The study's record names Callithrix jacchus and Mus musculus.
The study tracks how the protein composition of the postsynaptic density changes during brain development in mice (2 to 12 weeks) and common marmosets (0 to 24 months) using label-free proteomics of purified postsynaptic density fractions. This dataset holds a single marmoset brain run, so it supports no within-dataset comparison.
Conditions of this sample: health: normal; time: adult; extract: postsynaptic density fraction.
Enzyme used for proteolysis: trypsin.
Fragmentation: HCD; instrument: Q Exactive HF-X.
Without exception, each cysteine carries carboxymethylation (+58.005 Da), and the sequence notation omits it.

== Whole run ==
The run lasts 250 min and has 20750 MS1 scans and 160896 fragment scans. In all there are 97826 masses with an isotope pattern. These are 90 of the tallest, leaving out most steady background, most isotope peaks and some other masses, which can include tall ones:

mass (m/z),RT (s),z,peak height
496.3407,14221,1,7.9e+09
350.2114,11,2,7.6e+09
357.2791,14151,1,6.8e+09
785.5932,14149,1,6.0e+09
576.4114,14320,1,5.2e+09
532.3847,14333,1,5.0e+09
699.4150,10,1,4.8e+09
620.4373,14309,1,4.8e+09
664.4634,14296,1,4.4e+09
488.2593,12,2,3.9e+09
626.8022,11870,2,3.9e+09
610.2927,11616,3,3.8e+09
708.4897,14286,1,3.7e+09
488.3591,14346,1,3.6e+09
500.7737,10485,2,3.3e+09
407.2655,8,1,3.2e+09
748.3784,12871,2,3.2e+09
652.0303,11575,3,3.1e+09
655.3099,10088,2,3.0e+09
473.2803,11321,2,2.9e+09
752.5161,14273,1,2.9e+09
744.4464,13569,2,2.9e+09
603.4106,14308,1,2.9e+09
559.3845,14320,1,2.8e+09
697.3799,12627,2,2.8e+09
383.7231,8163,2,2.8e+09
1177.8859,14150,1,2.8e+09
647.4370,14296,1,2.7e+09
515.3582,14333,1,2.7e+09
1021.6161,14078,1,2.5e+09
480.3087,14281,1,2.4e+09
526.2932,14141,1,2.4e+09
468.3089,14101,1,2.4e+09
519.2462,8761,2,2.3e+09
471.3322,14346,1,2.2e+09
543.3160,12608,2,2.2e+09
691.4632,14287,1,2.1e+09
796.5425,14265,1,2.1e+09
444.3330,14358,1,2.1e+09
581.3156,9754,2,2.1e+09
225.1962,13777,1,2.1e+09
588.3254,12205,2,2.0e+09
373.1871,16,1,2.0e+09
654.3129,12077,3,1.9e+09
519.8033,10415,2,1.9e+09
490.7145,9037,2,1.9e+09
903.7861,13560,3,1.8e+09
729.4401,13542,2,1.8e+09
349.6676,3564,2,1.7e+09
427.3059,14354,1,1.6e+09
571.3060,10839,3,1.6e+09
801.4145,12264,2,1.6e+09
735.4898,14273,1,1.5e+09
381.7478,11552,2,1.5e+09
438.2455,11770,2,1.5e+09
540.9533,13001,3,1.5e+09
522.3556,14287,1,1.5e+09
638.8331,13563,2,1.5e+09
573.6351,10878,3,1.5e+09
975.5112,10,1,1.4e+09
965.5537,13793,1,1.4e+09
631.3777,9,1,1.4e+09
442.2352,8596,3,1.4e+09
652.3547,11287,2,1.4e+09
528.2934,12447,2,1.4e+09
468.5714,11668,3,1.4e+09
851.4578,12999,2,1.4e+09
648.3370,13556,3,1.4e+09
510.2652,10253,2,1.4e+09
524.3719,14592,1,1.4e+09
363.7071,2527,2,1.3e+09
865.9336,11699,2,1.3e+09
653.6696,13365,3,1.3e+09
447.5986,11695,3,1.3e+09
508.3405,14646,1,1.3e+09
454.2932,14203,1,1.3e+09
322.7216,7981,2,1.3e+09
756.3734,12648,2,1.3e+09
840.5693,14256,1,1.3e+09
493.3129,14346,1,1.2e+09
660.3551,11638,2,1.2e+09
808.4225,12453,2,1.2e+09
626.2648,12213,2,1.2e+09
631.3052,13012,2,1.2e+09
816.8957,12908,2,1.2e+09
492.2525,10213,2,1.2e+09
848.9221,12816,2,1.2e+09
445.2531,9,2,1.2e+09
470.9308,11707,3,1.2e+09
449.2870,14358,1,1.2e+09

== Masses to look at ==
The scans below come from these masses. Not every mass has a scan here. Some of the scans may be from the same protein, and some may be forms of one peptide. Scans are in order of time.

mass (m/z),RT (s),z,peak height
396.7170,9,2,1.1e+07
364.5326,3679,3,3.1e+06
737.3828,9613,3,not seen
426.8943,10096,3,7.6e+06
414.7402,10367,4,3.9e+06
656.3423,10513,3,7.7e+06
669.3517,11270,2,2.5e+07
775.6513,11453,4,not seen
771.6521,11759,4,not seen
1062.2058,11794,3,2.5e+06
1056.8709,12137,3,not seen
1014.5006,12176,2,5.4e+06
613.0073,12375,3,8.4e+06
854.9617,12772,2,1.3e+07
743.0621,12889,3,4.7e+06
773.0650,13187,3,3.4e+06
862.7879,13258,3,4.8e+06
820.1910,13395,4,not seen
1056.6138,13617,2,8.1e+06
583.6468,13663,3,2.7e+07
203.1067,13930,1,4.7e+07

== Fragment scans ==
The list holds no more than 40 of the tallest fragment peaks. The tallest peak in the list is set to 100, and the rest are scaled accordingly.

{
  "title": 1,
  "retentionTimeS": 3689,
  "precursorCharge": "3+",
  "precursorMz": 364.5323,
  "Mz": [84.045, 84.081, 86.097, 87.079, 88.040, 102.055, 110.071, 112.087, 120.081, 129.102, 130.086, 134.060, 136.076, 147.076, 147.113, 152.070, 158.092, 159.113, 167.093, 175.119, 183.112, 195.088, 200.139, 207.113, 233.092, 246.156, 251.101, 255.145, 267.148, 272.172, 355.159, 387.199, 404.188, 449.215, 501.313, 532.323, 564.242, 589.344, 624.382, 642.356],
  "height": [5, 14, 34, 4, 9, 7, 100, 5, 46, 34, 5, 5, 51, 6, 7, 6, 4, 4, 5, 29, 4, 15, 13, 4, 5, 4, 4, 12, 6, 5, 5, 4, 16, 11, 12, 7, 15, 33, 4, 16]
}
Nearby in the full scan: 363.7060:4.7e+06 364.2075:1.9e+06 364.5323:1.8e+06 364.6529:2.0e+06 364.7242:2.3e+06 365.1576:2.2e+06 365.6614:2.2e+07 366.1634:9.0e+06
Assigned peaks:
120.08,immonium F
86.10,immonium L/I
175.12,y1
642.36,y6
84.08,immonium K-NH3
102.06,immonium E
147.08,a2
112.09,immonium R-NH3
84.05,immonium E-H2O
158.09,y1-NH3
246.16,y2
Likeliest peptide: SSFKPGLEAR (high, 90%)
Protein: SH3 and multiple ankyrin repeat domains protein 3 (SHANK3, A0A5F4W1V6)

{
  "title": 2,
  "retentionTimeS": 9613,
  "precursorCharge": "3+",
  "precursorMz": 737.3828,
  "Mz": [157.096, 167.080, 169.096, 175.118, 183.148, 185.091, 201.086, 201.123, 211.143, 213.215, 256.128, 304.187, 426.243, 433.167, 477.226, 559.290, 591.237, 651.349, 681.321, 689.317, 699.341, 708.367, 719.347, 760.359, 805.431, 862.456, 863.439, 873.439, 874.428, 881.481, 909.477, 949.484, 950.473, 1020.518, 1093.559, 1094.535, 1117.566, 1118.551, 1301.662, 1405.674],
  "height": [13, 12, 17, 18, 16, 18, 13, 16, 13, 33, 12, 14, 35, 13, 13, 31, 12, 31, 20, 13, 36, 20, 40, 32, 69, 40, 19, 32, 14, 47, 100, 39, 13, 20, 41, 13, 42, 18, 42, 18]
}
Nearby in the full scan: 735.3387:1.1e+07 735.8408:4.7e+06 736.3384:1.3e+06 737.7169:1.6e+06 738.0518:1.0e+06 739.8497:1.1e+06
Assigned peaks:
909.48,b9
805.43,y9
881.48,a9
1117.57,y13
1301.66,y15
1093.56,b11
862.46,y10
949.48,y11
699.34,b7
426.24,y4
559.29,y13(2+)
651.35,y7
1020.52,y12
708.37,y8
681.32,b7-H2O
175.12,y1
185.09,int(SP)
169.10,int(PA)
183.15,int(PL-CO)
211.14,int(PL)
157.10,int(SP-CO)
256.13,int(SPA)
167.08,int(SP-H2O)
Likeliest peptide: SRSPSPSPLPSPASGPGPGAPGPR (high, 90%)
Protein: SH3 and multiple ankyrin repeat domains protein 3 (SHANK3, A0A5F4W1V6)

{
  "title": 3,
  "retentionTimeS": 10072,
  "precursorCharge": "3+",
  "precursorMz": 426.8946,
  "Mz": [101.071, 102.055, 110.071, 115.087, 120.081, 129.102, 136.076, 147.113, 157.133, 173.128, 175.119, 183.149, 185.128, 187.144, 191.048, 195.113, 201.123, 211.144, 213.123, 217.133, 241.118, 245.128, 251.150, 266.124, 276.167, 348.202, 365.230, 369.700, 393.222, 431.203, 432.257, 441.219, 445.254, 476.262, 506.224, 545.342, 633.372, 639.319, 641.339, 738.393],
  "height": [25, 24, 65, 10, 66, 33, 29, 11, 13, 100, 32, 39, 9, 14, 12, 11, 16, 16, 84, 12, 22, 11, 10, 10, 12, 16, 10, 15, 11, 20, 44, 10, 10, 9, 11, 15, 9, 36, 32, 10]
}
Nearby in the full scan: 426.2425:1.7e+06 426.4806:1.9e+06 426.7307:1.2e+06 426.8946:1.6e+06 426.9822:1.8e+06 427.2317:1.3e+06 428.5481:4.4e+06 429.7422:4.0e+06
Assigned peaks:
120.08,immonium F
432.26,y4
175.12,y1
102.06,immonium E
545.34,y5
276.17,y2
506.22,b4
Likeliest peptide: KDDFVELGVTR (very high, 99%)
Protein: SH3 and multiple ankyrin repeat domains protein 3 (SHANK3, A0A5F4W1V6)

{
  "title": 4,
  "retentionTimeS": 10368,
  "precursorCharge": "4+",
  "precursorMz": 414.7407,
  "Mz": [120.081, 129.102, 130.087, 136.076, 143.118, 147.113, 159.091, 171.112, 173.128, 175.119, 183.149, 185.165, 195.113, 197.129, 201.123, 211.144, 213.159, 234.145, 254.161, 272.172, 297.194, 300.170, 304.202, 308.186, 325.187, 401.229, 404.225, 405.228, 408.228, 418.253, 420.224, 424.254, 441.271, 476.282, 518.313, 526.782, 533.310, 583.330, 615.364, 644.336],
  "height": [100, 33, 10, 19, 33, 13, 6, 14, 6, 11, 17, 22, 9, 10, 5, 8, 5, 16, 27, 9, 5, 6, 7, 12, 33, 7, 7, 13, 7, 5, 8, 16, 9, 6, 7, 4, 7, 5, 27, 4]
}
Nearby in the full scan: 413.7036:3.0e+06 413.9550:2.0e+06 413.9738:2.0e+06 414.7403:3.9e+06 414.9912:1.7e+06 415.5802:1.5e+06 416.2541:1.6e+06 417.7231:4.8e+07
Assigned peaks:
120.08,immonium F
129.10,y1-H2O
254.16,b2
234.15,y2
147.11,y1
130.09,y1-NH3
420.22,y3
533.31,y4
401.23,b3
159.09,immonium W
644.34,y5-NH3
Likeliest peptide: RPFQQKPLQLWSK (very high, 99%)
Protein: SH3 and multiple ankyrin repeat domains protein 3 (SHANK3, A0A5F4W1V6)

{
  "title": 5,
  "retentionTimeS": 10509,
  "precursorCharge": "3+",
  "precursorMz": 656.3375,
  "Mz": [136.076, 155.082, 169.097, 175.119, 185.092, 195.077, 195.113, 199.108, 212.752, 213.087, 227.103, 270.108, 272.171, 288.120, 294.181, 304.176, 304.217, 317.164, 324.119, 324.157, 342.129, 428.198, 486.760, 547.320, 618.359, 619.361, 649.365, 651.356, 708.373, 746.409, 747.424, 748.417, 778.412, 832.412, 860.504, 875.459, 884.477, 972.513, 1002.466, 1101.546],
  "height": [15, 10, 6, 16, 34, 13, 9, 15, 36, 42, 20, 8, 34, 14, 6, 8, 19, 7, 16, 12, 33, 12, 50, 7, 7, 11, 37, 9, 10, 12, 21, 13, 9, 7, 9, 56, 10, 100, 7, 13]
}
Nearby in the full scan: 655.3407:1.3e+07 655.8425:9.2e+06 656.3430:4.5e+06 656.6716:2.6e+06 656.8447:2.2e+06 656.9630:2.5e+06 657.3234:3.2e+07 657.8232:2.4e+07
Compared with scan 2, the neutral mass is about 243.14 Da lighter. Shared peaks include scan 2's y1, y7 and y8.
Assigned peaks:
185.09,b2
272.17,y2
175.12,y1
708.37,y8
651.36,y7
832.41,b9-H2O
Likeliest peptide: SPSPSPLPSPASGPGPGAPGPR (low, 60%)
Protein: SH3 and multiple ankyrin repeat domains protein 3 (SHANK3, A0A5F4W1V6), if the peptide is right

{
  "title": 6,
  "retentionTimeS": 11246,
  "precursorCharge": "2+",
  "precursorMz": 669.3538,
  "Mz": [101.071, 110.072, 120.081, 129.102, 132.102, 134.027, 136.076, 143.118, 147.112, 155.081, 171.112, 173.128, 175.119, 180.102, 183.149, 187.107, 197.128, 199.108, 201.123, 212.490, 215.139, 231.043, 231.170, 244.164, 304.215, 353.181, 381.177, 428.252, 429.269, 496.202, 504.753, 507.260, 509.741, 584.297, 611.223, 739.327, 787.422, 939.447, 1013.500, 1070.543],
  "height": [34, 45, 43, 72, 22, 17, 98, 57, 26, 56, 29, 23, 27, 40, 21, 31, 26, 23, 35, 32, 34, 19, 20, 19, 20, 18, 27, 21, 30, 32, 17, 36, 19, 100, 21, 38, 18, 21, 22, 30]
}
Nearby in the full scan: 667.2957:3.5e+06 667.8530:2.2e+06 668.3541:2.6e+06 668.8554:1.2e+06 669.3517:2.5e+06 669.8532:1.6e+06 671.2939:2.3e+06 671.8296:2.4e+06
Assigned peaks:
584.30,y11(2+)
143.12,a2
507.26,y9(2+)
496.20,int(PGPED)
1070.54,y10
429.27,y4
171.11,b2
381.18,int(PGPE)
132.10,y1
1013.50,y9
231.17,y2
787.42,y7
Likeliest peptide: GLPGPEDDKPTVI (very high, 99%)
Protein: SH3 and multiple ankyrin repeat domains protein 3 (SHANK3, A0A5F4W1V6)

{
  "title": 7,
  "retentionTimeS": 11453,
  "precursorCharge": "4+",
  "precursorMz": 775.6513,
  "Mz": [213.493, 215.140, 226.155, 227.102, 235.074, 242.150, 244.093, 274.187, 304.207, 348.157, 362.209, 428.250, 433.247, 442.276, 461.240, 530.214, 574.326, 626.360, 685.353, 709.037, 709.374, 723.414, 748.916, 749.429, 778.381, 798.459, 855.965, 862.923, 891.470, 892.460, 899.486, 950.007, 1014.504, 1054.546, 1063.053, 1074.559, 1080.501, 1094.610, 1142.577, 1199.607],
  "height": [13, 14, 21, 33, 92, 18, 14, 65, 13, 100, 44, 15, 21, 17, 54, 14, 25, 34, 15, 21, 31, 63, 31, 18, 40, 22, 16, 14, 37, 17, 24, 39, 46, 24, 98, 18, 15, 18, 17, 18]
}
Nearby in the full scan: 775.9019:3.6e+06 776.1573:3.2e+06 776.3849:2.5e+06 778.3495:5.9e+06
Assigned peaks:
348.16,b3
1063.05,y20(2+)
235.07,b2
723.41,y6
461.24,b4
362.21,y6(2+)
950.01,y18(2+)
626.36,y5
227.10,int(PE)
709.37,y20(3+)+i
748.92,y14(2+)
574.33,b5
899.49,y17(2+)
1054.55,y20-NH3(2+)
798.46,y15(2+)
226.16,y2-H2O
709.04,y20(3+)
433.25,a4
1199.61,y23(2+)
242.15,int(LQ)
855.97,y16(2+)
685.35,b6-NH3
244.09,int(QD)
Likeliest peptide: SM[+15.9949]IILQDSAPETSDVPRPPPAGTPPERPK (high, 90%)
Protein: SH3 and multiple ankyrin repeat domains protein 3 (SHANK3, A0A5F4W1V6)

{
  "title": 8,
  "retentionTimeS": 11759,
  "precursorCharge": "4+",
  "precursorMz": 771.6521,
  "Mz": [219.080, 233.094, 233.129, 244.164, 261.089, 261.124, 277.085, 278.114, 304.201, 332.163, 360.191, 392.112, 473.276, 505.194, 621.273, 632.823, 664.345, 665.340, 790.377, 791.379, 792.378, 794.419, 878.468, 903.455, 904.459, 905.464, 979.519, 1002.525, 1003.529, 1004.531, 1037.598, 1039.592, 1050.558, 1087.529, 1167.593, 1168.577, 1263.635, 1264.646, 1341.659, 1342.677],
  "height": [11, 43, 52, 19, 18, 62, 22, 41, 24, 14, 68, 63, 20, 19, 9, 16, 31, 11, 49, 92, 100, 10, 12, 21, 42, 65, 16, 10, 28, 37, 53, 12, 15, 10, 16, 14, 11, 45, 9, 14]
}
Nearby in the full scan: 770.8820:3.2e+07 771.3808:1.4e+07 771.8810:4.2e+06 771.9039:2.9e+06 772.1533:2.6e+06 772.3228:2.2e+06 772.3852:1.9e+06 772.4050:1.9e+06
Assigned peaks:
244.16,y2
332.16,b3
1342.68,b26(2+)
1263.64,y24(2+)
219.08,b2
Likeliest peptide: SMIILQDSAPETSDVPRPPPAGTPPERPK (low, 60%)
Protein: SH3 and multiple ankyrin repeat domains protein 3 (SHANK3, A0A5F4W1V6), if the peptide is right

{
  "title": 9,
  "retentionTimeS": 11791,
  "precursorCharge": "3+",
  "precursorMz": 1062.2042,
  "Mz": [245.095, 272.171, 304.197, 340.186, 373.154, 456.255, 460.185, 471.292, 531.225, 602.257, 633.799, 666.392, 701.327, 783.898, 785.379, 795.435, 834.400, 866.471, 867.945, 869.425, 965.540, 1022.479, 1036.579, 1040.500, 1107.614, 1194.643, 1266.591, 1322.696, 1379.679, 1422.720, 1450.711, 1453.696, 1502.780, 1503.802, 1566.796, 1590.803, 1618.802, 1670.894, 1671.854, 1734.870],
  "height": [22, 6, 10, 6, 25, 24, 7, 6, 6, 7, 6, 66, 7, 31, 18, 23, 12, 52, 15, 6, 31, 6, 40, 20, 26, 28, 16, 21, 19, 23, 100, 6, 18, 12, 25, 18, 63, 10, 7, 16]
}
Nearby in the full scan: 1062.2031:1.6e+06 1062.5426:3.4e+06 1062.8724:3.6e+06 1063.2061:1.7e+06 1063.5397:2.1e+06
Assigned peaks:
1450.71,b14
666.39,y6
1618.80,b16
866.47,y8
1036.58,y10
965.54,y9
783.90,y15(2+)
1194.64,y12
1107.61,y11
1566.80,y15
373.15,int(PM[+15.9949]Q)
456.26,y4
1422.72,a14
795.44,y7
245.10,int(PM[+15.9949])
1322.70,y13
1040.50,b10
1379.68,b13
1590.80,a16
785.38,b7
1734.87,y17
1266.59,b12
867.95,y17(2+)
602.26,int(PM[+15.9949]QSAA)
460.19,int(PM[+15.9949]QS)
633.80,b12(2+)
531.23,int(PM[+15.9949]QSA)
272.17,y2
1022.48,b10-H2O
340.19,int(PEL)
Likeliest peptide: LGAEEERPGTPELAPAPM[+15.9949]QSAAVAEPLPSPR (very high, 99%)
Protein: SH3 and multiple ankyrin repeat domains protein 3 (SHANK3, A0A5F4W1V6)

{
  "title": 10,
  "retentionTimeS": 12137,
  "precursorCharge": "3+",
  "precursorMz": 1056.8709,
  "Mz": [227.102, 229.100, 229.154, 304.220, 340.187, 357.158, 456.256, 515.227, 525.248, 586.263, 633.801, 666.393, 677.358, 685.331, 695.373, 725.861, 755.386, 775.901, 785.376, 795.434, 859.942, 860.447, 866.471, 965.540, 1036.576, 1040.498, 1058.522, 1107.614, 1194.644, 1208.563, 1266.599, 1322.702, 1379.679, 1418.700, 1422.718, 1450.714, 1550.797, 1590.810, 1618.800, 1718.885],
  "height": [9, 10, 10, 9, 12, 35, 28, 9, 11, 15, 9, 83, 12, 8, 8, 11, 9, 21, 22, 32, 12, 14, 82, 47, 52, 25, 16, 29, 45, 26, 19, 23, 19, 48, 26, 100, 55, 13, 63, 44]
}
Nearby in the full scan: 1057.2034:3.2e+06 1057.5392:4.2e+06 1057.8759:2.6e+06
Relative to scan 9, this peptide measures about 16.00 Da lighter. Recurring here: scan 9's y6, y7, y8, y9, y10, y11, y12 and y13. Moved by the same mass, divided by the ion's charge: that scan's y15 to 1550.80, y15(2+) to 775.90, y17 to 1718.89, y17(2+) to 859.94.
Assigned peaks:
1450.71,b14
666.39,y6
866.47,y8
1618.80,b16
1550.80,y15
1036.58,y10
965.54,y9
1194.64,y12
1718.89,y17
357.16,int(PMQ)
795.43,y7
1107.61,y11
456.26,y4
1422.72,a14
1040.50,b10
1322.70,y13
785.38,b7
775.90,y15(2+)
1379.68,b13
1266.60,b12
586.26,int(PMQSAA)
860.45,y17(2+)+i
1590.81,a16
340.19,int(PEL)
859.94,y17(2+)
725.86,b14(2+)
525.25,int(PAPMQ)
229.10,int(PM)
227.10,int(PE)
633.80,b12(2+)
515.23,int(PMQSA)
Likeliest peptide: LGAEEERPGTPELAPAPMQSAAVAEPLPSPR (very high, 99%)
Protein: SH3 and multiple ankyrin repeat domains protein 3 (SHANK3, A0A5F4W1V6)

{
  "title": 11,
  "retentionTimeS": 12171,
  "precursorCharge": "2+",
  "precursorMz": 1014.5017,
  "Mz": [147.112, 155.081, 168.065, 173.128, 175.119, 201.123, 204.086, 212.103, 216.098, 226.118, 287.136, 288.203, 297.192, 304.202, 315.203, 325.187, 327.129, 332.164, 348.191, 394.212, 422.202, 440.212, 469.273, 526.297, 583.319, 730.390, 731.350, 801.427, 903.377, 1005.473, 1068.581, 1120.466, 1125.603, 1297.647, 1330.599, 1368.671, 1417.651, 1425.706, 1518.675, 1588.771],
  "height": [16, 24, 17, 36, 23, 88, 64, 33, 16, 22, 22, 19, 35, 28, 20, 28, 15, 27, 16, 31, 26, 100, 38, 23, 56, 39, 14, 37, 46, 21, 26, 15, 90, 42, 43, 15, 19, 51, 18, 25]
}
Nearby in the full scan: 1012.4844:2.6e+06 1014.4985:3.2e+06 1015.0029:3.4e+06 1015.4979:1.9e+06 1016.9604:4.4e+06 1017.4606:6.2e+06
Assigned peaks:
440.21,b5
1125.60,y13
201.12,y2-NH3
583.32,y7
1425.71,y17
903.38,b10
1297.65,y15
730.39,y8
469.27,y5
801.43,y9
297.19,y3-H2O
212.10,b3
325.19,b4
422.20,b5-H2O
1068.58,y12
1588.77,y18
155.08,b2
526.30,y6
226.12,int(GPA)
1005.47,precursor-H2O(2+)
315.20,y3
147.11,y1
1368.67,y16
327.13,int(GDGP)
Likeliest peptide: PGGLDYGAGDGPGLAFGGPGPAK (very high, 99%)
Protein: SH3 and multiple ankyrin repeat domains protein 3 (SHANK3, A0A5F4W1V6)

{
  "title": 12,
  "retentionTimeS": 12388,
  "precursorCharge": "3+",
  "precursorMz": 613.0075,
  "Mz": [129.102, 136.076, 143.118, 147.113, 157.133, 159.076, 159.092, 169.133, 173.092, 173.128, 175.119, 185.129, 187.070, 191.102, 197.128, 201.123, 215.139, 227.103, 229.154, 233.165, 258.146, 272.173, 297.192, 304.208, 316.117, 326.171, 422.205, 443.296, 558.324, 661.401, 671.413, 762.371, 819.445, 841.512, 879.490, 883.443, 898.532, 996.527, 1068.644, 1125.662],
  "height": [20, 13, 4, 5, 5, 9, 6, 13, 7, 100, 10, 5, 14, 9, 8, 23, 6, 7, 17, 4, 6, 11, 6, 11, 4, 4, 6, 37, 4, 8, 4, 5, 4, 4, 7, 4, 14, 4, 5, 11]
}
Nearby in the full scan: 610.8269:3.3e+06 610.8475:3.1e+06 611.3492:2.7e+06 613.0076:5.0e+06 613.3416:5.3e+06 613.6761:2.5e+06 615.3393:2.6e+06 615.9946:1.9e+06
Assigned peaks:
173.13,a2
443.30,y4
201.12,b2
129.10,y1-H2O
187.07,int(GE)
898.53,y9
169.13,int(PV-CO)
1125.66,y12
159.08,int(GE-CO)
197.13,int(PV)
661.40,y14(2+)
227.10,int(EP)
297.19,int(PAK)
258.15,b3
147.11,y1
1068.64,y11
671.41,y6
841.51,y8
316.12,int(GEE)
558.32,y5
326.17,int(EPV)
Likeliest peptide: SLGEEPVGGLGGLLDPAKK (very high, 99%)
Protein: SH3 and multiple ankyrin repeat domains protein 3 (SHANK3, A0A5F4W1V6)

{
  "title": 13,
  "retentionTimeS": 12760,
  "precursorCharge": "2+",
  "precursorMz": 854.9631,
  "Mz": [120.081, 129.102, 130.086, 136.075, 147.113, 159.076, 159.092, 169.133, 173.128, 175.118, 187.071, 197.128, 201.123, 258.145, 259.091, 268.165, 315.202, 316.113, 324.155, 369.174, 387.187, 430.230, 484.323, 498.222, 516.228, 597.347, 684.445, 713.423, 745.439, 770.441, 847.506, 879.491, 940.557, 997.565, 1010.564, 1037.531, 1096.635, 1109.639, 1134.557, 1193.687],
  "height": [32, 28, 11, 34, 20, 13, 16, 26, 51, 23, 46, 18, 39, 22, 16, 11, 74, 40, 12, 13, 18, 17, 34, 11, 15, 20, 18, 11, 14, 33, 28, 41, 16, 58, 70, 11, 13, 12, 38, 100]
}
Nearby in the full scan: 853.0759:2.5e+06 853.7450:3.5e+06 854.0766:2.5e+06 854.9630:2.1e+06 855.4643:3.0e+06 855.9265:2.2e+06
Relative to scan 12, this peptide measures about 128.09 Da lighter. The peaks in common include that scan's b2, b3 and y1. Shifted by that mass: that scan's y4 to 315.20 (y3 here), y5 to 430.23 (y4 here), y8 to 713.42 (y7 here), y9 to 770.44 (y8 here), y12 to 997.57 (y11 here).
Assigned peaks:
1193.69,y13
315.20,y3
997.57,y11
173.13,a2
187.07,int(GE)
316.11,int(GEE)
201.12,b2
770.44,y8
129.10,y1-H2O
169.13,int(PV-CO)
258.15,b3
147.11,y1
597.35,y13(2+)
387.19,b4
197.13,int(PV)
430.23,y4
259.09,int(EE)
516.23,b5
369.17,b4-H2O
159.08,int(GE-CO)
1096.64,y12
130.09,y1-NH3
713.42,y7
498.22,b5-H2O
Likeliest peptide: SLGEEPVGGLGGLLDPAK (very high, 99%)
Protein: SH3 and multiple ankyrin repeat domains protein 3 (SHANK3, A0A5F4W1V6)
Further peaks fit a co-eluting peptide: GWDENVYYTVPLVR (2+), giving y1 175.12, y4 484.32, y7 847.51, y8 1010.56, y9 1109.64

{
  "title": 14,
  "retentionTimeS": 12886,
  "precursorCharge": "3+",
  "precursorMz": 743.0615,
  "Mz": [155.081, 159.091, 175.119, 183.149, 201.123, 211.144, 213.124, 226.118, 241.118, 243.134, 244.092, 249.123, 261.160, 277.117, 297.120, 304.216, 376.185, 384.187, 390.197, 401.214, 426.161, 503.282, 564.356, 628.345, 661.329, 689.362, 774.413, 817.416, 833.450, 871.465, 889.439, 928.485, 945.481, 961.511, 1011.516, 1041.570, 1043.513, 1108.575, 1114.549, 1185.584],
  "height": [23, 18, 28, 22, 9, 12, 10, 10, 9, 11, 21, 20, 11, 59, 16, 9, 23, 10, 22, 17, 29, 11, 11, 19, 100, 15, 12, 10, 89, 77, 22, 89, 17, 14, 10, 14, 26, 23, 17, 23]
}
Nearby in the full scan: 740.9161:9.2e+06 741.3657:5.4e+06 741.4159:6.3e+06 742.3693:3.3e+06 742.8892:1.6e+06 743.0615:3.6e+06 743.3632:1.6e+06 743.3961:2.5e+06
Assigned peaks:
661.33,y5
928.49,y8
871.47,y7
175.12,y1
1043.51,b12
155.08,int(PG)
1185.58,b14
889.44,b10
183.15,int(PL-CO)
1114.55,b13
401.21,y3
1041.57,y9
774.41,b9
211.14,int(PL)
226.12,int(PGA)
384.19,y3-NH3
Likeliest peptide: LGAGAAGLYDPGAALGPLPYPER isolated at M+1 (high, 90%)
Protein: SH3 and multiple ankyrin repeat domains protein 3 (SHANK3, A0A5F4W1V6)

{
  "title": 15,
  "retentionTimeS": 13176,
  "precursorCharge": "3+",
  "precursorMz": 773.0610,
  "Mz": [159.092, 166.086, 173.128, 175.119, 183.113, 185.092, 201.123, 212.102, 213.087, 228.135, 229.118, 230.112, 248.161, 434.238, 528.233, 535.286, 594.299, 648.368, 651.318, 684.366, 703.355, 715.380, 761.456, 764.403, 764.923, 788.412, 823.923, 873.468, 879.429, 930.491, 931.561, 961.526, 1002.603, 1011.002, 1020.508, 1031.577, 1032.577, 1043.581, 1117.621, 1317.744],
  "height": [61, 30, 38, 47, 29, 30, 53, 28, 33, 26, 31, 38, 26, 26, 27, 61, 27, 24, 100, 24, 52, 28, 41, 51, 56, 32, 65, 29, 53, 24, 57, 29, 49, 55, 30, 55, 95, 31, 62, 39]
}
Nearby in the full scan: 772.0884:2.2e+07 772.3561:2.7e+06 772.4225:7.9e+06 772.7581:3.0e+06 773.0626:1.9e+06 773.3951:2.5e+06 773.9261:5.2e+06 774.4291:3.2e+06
Assigned peaks:
823.92,b16(2+)
1011.00,b20-H2O(2+)
703.36,b13(2+)
788.41,b15(2+)
166.09,y1
873.47,b8
Likeliest peptide: RPRPPGPDSPYANLGAFSASLF (low, 60%)
Protein: SH3 and multiple ankyrin repeat domains protein 3 (SHANK3, A0A5F4W1V6), if the peptide is right

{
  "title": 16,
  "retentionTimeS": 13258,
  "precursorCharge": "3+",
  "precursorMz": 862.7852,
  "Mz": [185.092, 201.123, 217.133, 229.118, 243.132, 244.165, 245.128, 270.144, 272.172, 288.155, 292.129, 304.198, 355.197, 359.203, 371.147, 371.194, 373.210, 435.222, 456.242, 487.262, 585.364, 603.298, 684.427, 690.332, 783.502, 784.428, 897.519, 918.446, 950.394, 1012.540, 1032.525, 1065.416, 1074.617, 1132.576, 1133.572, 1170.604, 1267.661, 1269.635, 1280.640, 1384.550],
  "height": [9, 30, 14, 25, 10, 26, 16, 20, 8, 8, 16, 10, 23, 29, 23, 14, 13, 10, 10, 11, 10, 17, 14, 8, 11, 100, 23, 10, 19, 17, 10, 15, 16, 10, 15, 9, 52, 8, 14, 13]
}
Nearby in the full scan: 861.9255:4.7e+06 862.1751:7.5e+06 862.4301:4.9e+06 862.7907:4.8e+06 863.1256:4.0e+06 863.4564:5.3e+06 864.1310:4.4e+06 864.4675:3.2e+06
Assigned peaks:
784.43,y7
1267.66,y12
201.12,int(TV)
359.20,y3
229.12,int(DL)
897.52,y8
270.14,b3-H2O
1012.54,y9
371.19,int(GAIE)
487.26,y4
243.13,int(IE)
435.22,b4
1170.60,y11
185.09,int(PS)
288.16,b3
Likeliest peptide: STVFLSVGAIEGSAPSADLPSLQPSR (high, 90%)
Protein: SH3 and multiple ankyrin repeat domains protein 3 (SHANK3, A0A5F4W1V6)

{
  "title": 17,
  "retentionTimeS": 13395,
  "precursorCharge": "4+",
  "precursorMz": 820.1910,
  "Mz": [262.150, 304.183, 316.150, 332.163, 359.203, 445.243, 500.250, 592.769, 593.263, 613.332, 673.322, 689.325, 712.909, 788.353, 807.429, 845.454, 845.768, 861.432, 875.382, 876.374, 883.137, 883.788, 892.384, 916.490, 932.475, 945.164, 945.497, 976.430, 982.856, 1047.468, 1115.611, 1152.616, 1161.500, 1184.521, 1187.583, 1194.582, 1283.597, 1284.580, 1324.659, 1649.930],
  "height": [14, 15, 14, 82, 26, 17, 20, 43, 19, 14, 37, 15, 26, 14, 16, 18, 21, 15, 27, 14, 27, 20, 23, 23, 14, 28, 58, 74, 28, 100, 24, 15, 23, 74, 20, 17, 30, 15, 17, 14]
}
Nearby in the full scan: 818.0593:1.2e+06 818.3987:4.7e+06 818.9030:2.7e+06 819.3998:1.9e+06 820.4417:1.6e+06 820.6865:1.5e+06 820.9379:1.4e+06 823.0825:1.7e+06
Assigned peaks:
1047.47,y10
332.16,b3
1184.52,y11
976.43,y9
945.50,y27(3+)+i
592.77,y11(2+)
673.32,y6
1283.60,y12
982.86,y28(3+)
945.16,y27(3+)
875.38,y8
883.14,y25(3+)
359.20,y3
445.24,b4
262.15,y2
788.35,y7
613.33,b6-H2O
Likeliest peptide: SMILSVLDTSLQRPAGLIVVHATSN[+0.9840]GQEPSR (high, 90%)
Protein: SH3 and multiple ankyrin repeat domains protein 3 (SHANK3, A0A5F4W1V6)

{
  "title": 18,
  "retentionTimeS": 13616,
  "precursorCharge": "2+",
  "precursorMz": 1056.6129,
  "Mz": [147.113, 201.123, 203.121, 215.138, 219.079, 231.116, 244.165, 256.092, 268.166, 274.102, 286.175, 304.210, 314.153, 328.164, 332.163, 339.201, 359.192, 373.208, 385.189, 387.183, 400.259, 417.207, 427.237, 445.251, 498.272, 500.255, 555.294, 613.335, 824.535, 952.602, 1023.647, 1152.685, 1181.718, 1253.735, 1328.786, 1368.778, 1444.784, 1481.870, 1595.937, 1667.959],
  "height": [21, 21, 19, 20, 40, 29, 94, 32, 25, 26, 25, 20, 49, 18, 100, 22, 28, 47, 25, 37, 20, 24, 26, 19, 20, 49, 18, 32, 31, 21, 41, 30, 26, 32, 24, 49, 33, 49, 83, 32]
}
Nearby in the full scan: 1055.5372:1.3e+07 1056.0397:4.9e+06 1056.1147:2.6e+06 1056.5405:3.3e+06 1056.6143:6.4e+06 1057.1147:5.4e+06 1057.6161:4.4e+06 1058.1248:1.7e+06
Assigned peaks:
332.16,b3
314.15,b3-H2O
1368.78,y13
1481.87,y14
219.08,b2
1444.78,b13
1667.96,y16
1253.74,y12
613.34,b6-H2O
824.54,y8
427.24,b4-H2O
339.20,int(PAGL)
952.60,y9
445.25,b4
Likeliest peptide: SMILSVLDTSLQRPAGLIVV (high, 90%)
Protein: SH3 and multiple ankyrin repeat domains protein 3 (SHANK3, A0A5F4W1V6)

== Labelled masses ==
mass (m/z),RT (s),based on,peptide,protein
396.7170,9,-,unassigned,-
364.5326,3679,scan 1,SSFKPGLEAR,SHANK3
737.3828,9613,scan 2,SRSPSPSPLPSPASGPGPGAPGPR,SHANK3
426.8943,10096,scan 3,KDDFVELGVTR,SHANK3
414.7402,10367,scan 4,RPFQQKPLQLWSK,SHANK3
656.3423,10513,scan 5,SPSPSPLPSPASGPGPGAPGPR (uncertain),"SHANK3, if the peptide is right"
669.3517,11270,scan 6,GLPGPEDDKPTVI,SHANK3
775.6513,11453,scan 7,SM[+15.9949]IILQDSAPETSDVPRPPPAGTPPERPK,SHANK3
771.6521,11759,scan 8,SMIILQDSAPETSDVPRPPPAGTPPERPK (uncertain),"SHANK3, if the peptide is right"
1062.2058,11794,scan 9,LGAEEERPGTPELAPAPM[+15.9949]QSAAVAEPLPSPR,SHANK3
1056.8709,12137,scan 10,LGAEEERPGTPELAPAPMQSAAVAEPLPSPR,SHANK3
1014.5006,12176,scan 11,PGGLDYGAGDGPGLAFGGPGPAK,SHANK3
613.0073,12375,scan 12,SLGEEPVGGLGGLLDPAKK,SHANK3
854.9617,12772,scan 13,SLGEEPVGGLGGLLDPAK,SHANK3
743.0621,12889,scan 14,LGAGAAGLYDPGAALGPLPYPER isolated at M+1,SHANK3
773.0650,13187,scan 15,RPRPPGPDSPYANLGAFSASLF (uncertain),"SHANK3, if the peptide is right"
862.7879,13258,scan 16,STVFLSVGAIEGSAPSADLPSLQPSR,SHANK3
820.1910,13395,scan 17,SMILSVLDTSLQRPAGLIVVHATSN[+0.9840]GQEPSR,SHANK3
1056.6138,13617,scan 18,SMILSVLDTSLQRPAGLIVV,SHANK3
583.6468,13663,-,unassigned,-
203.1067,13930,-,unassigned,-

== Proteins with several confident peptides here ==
- Scans 1, 2, 3, 4, 6, 7, 9, 10, 11, 12, 13, 14, 16, 17 and 18: 14 peptides of SH3 and multiple ankyrin repeat domains protein 3 (SHANK3, A0A5F4W1V6). These scans cover residues 929-961, 967-995, 1070-1092, 1102-1127, 1269-1330, 1557-1569, 1585-1603, 1661-1697 and 1731-1741 of its 1758 residues. Scans 5, 8 and 15 may belong here too.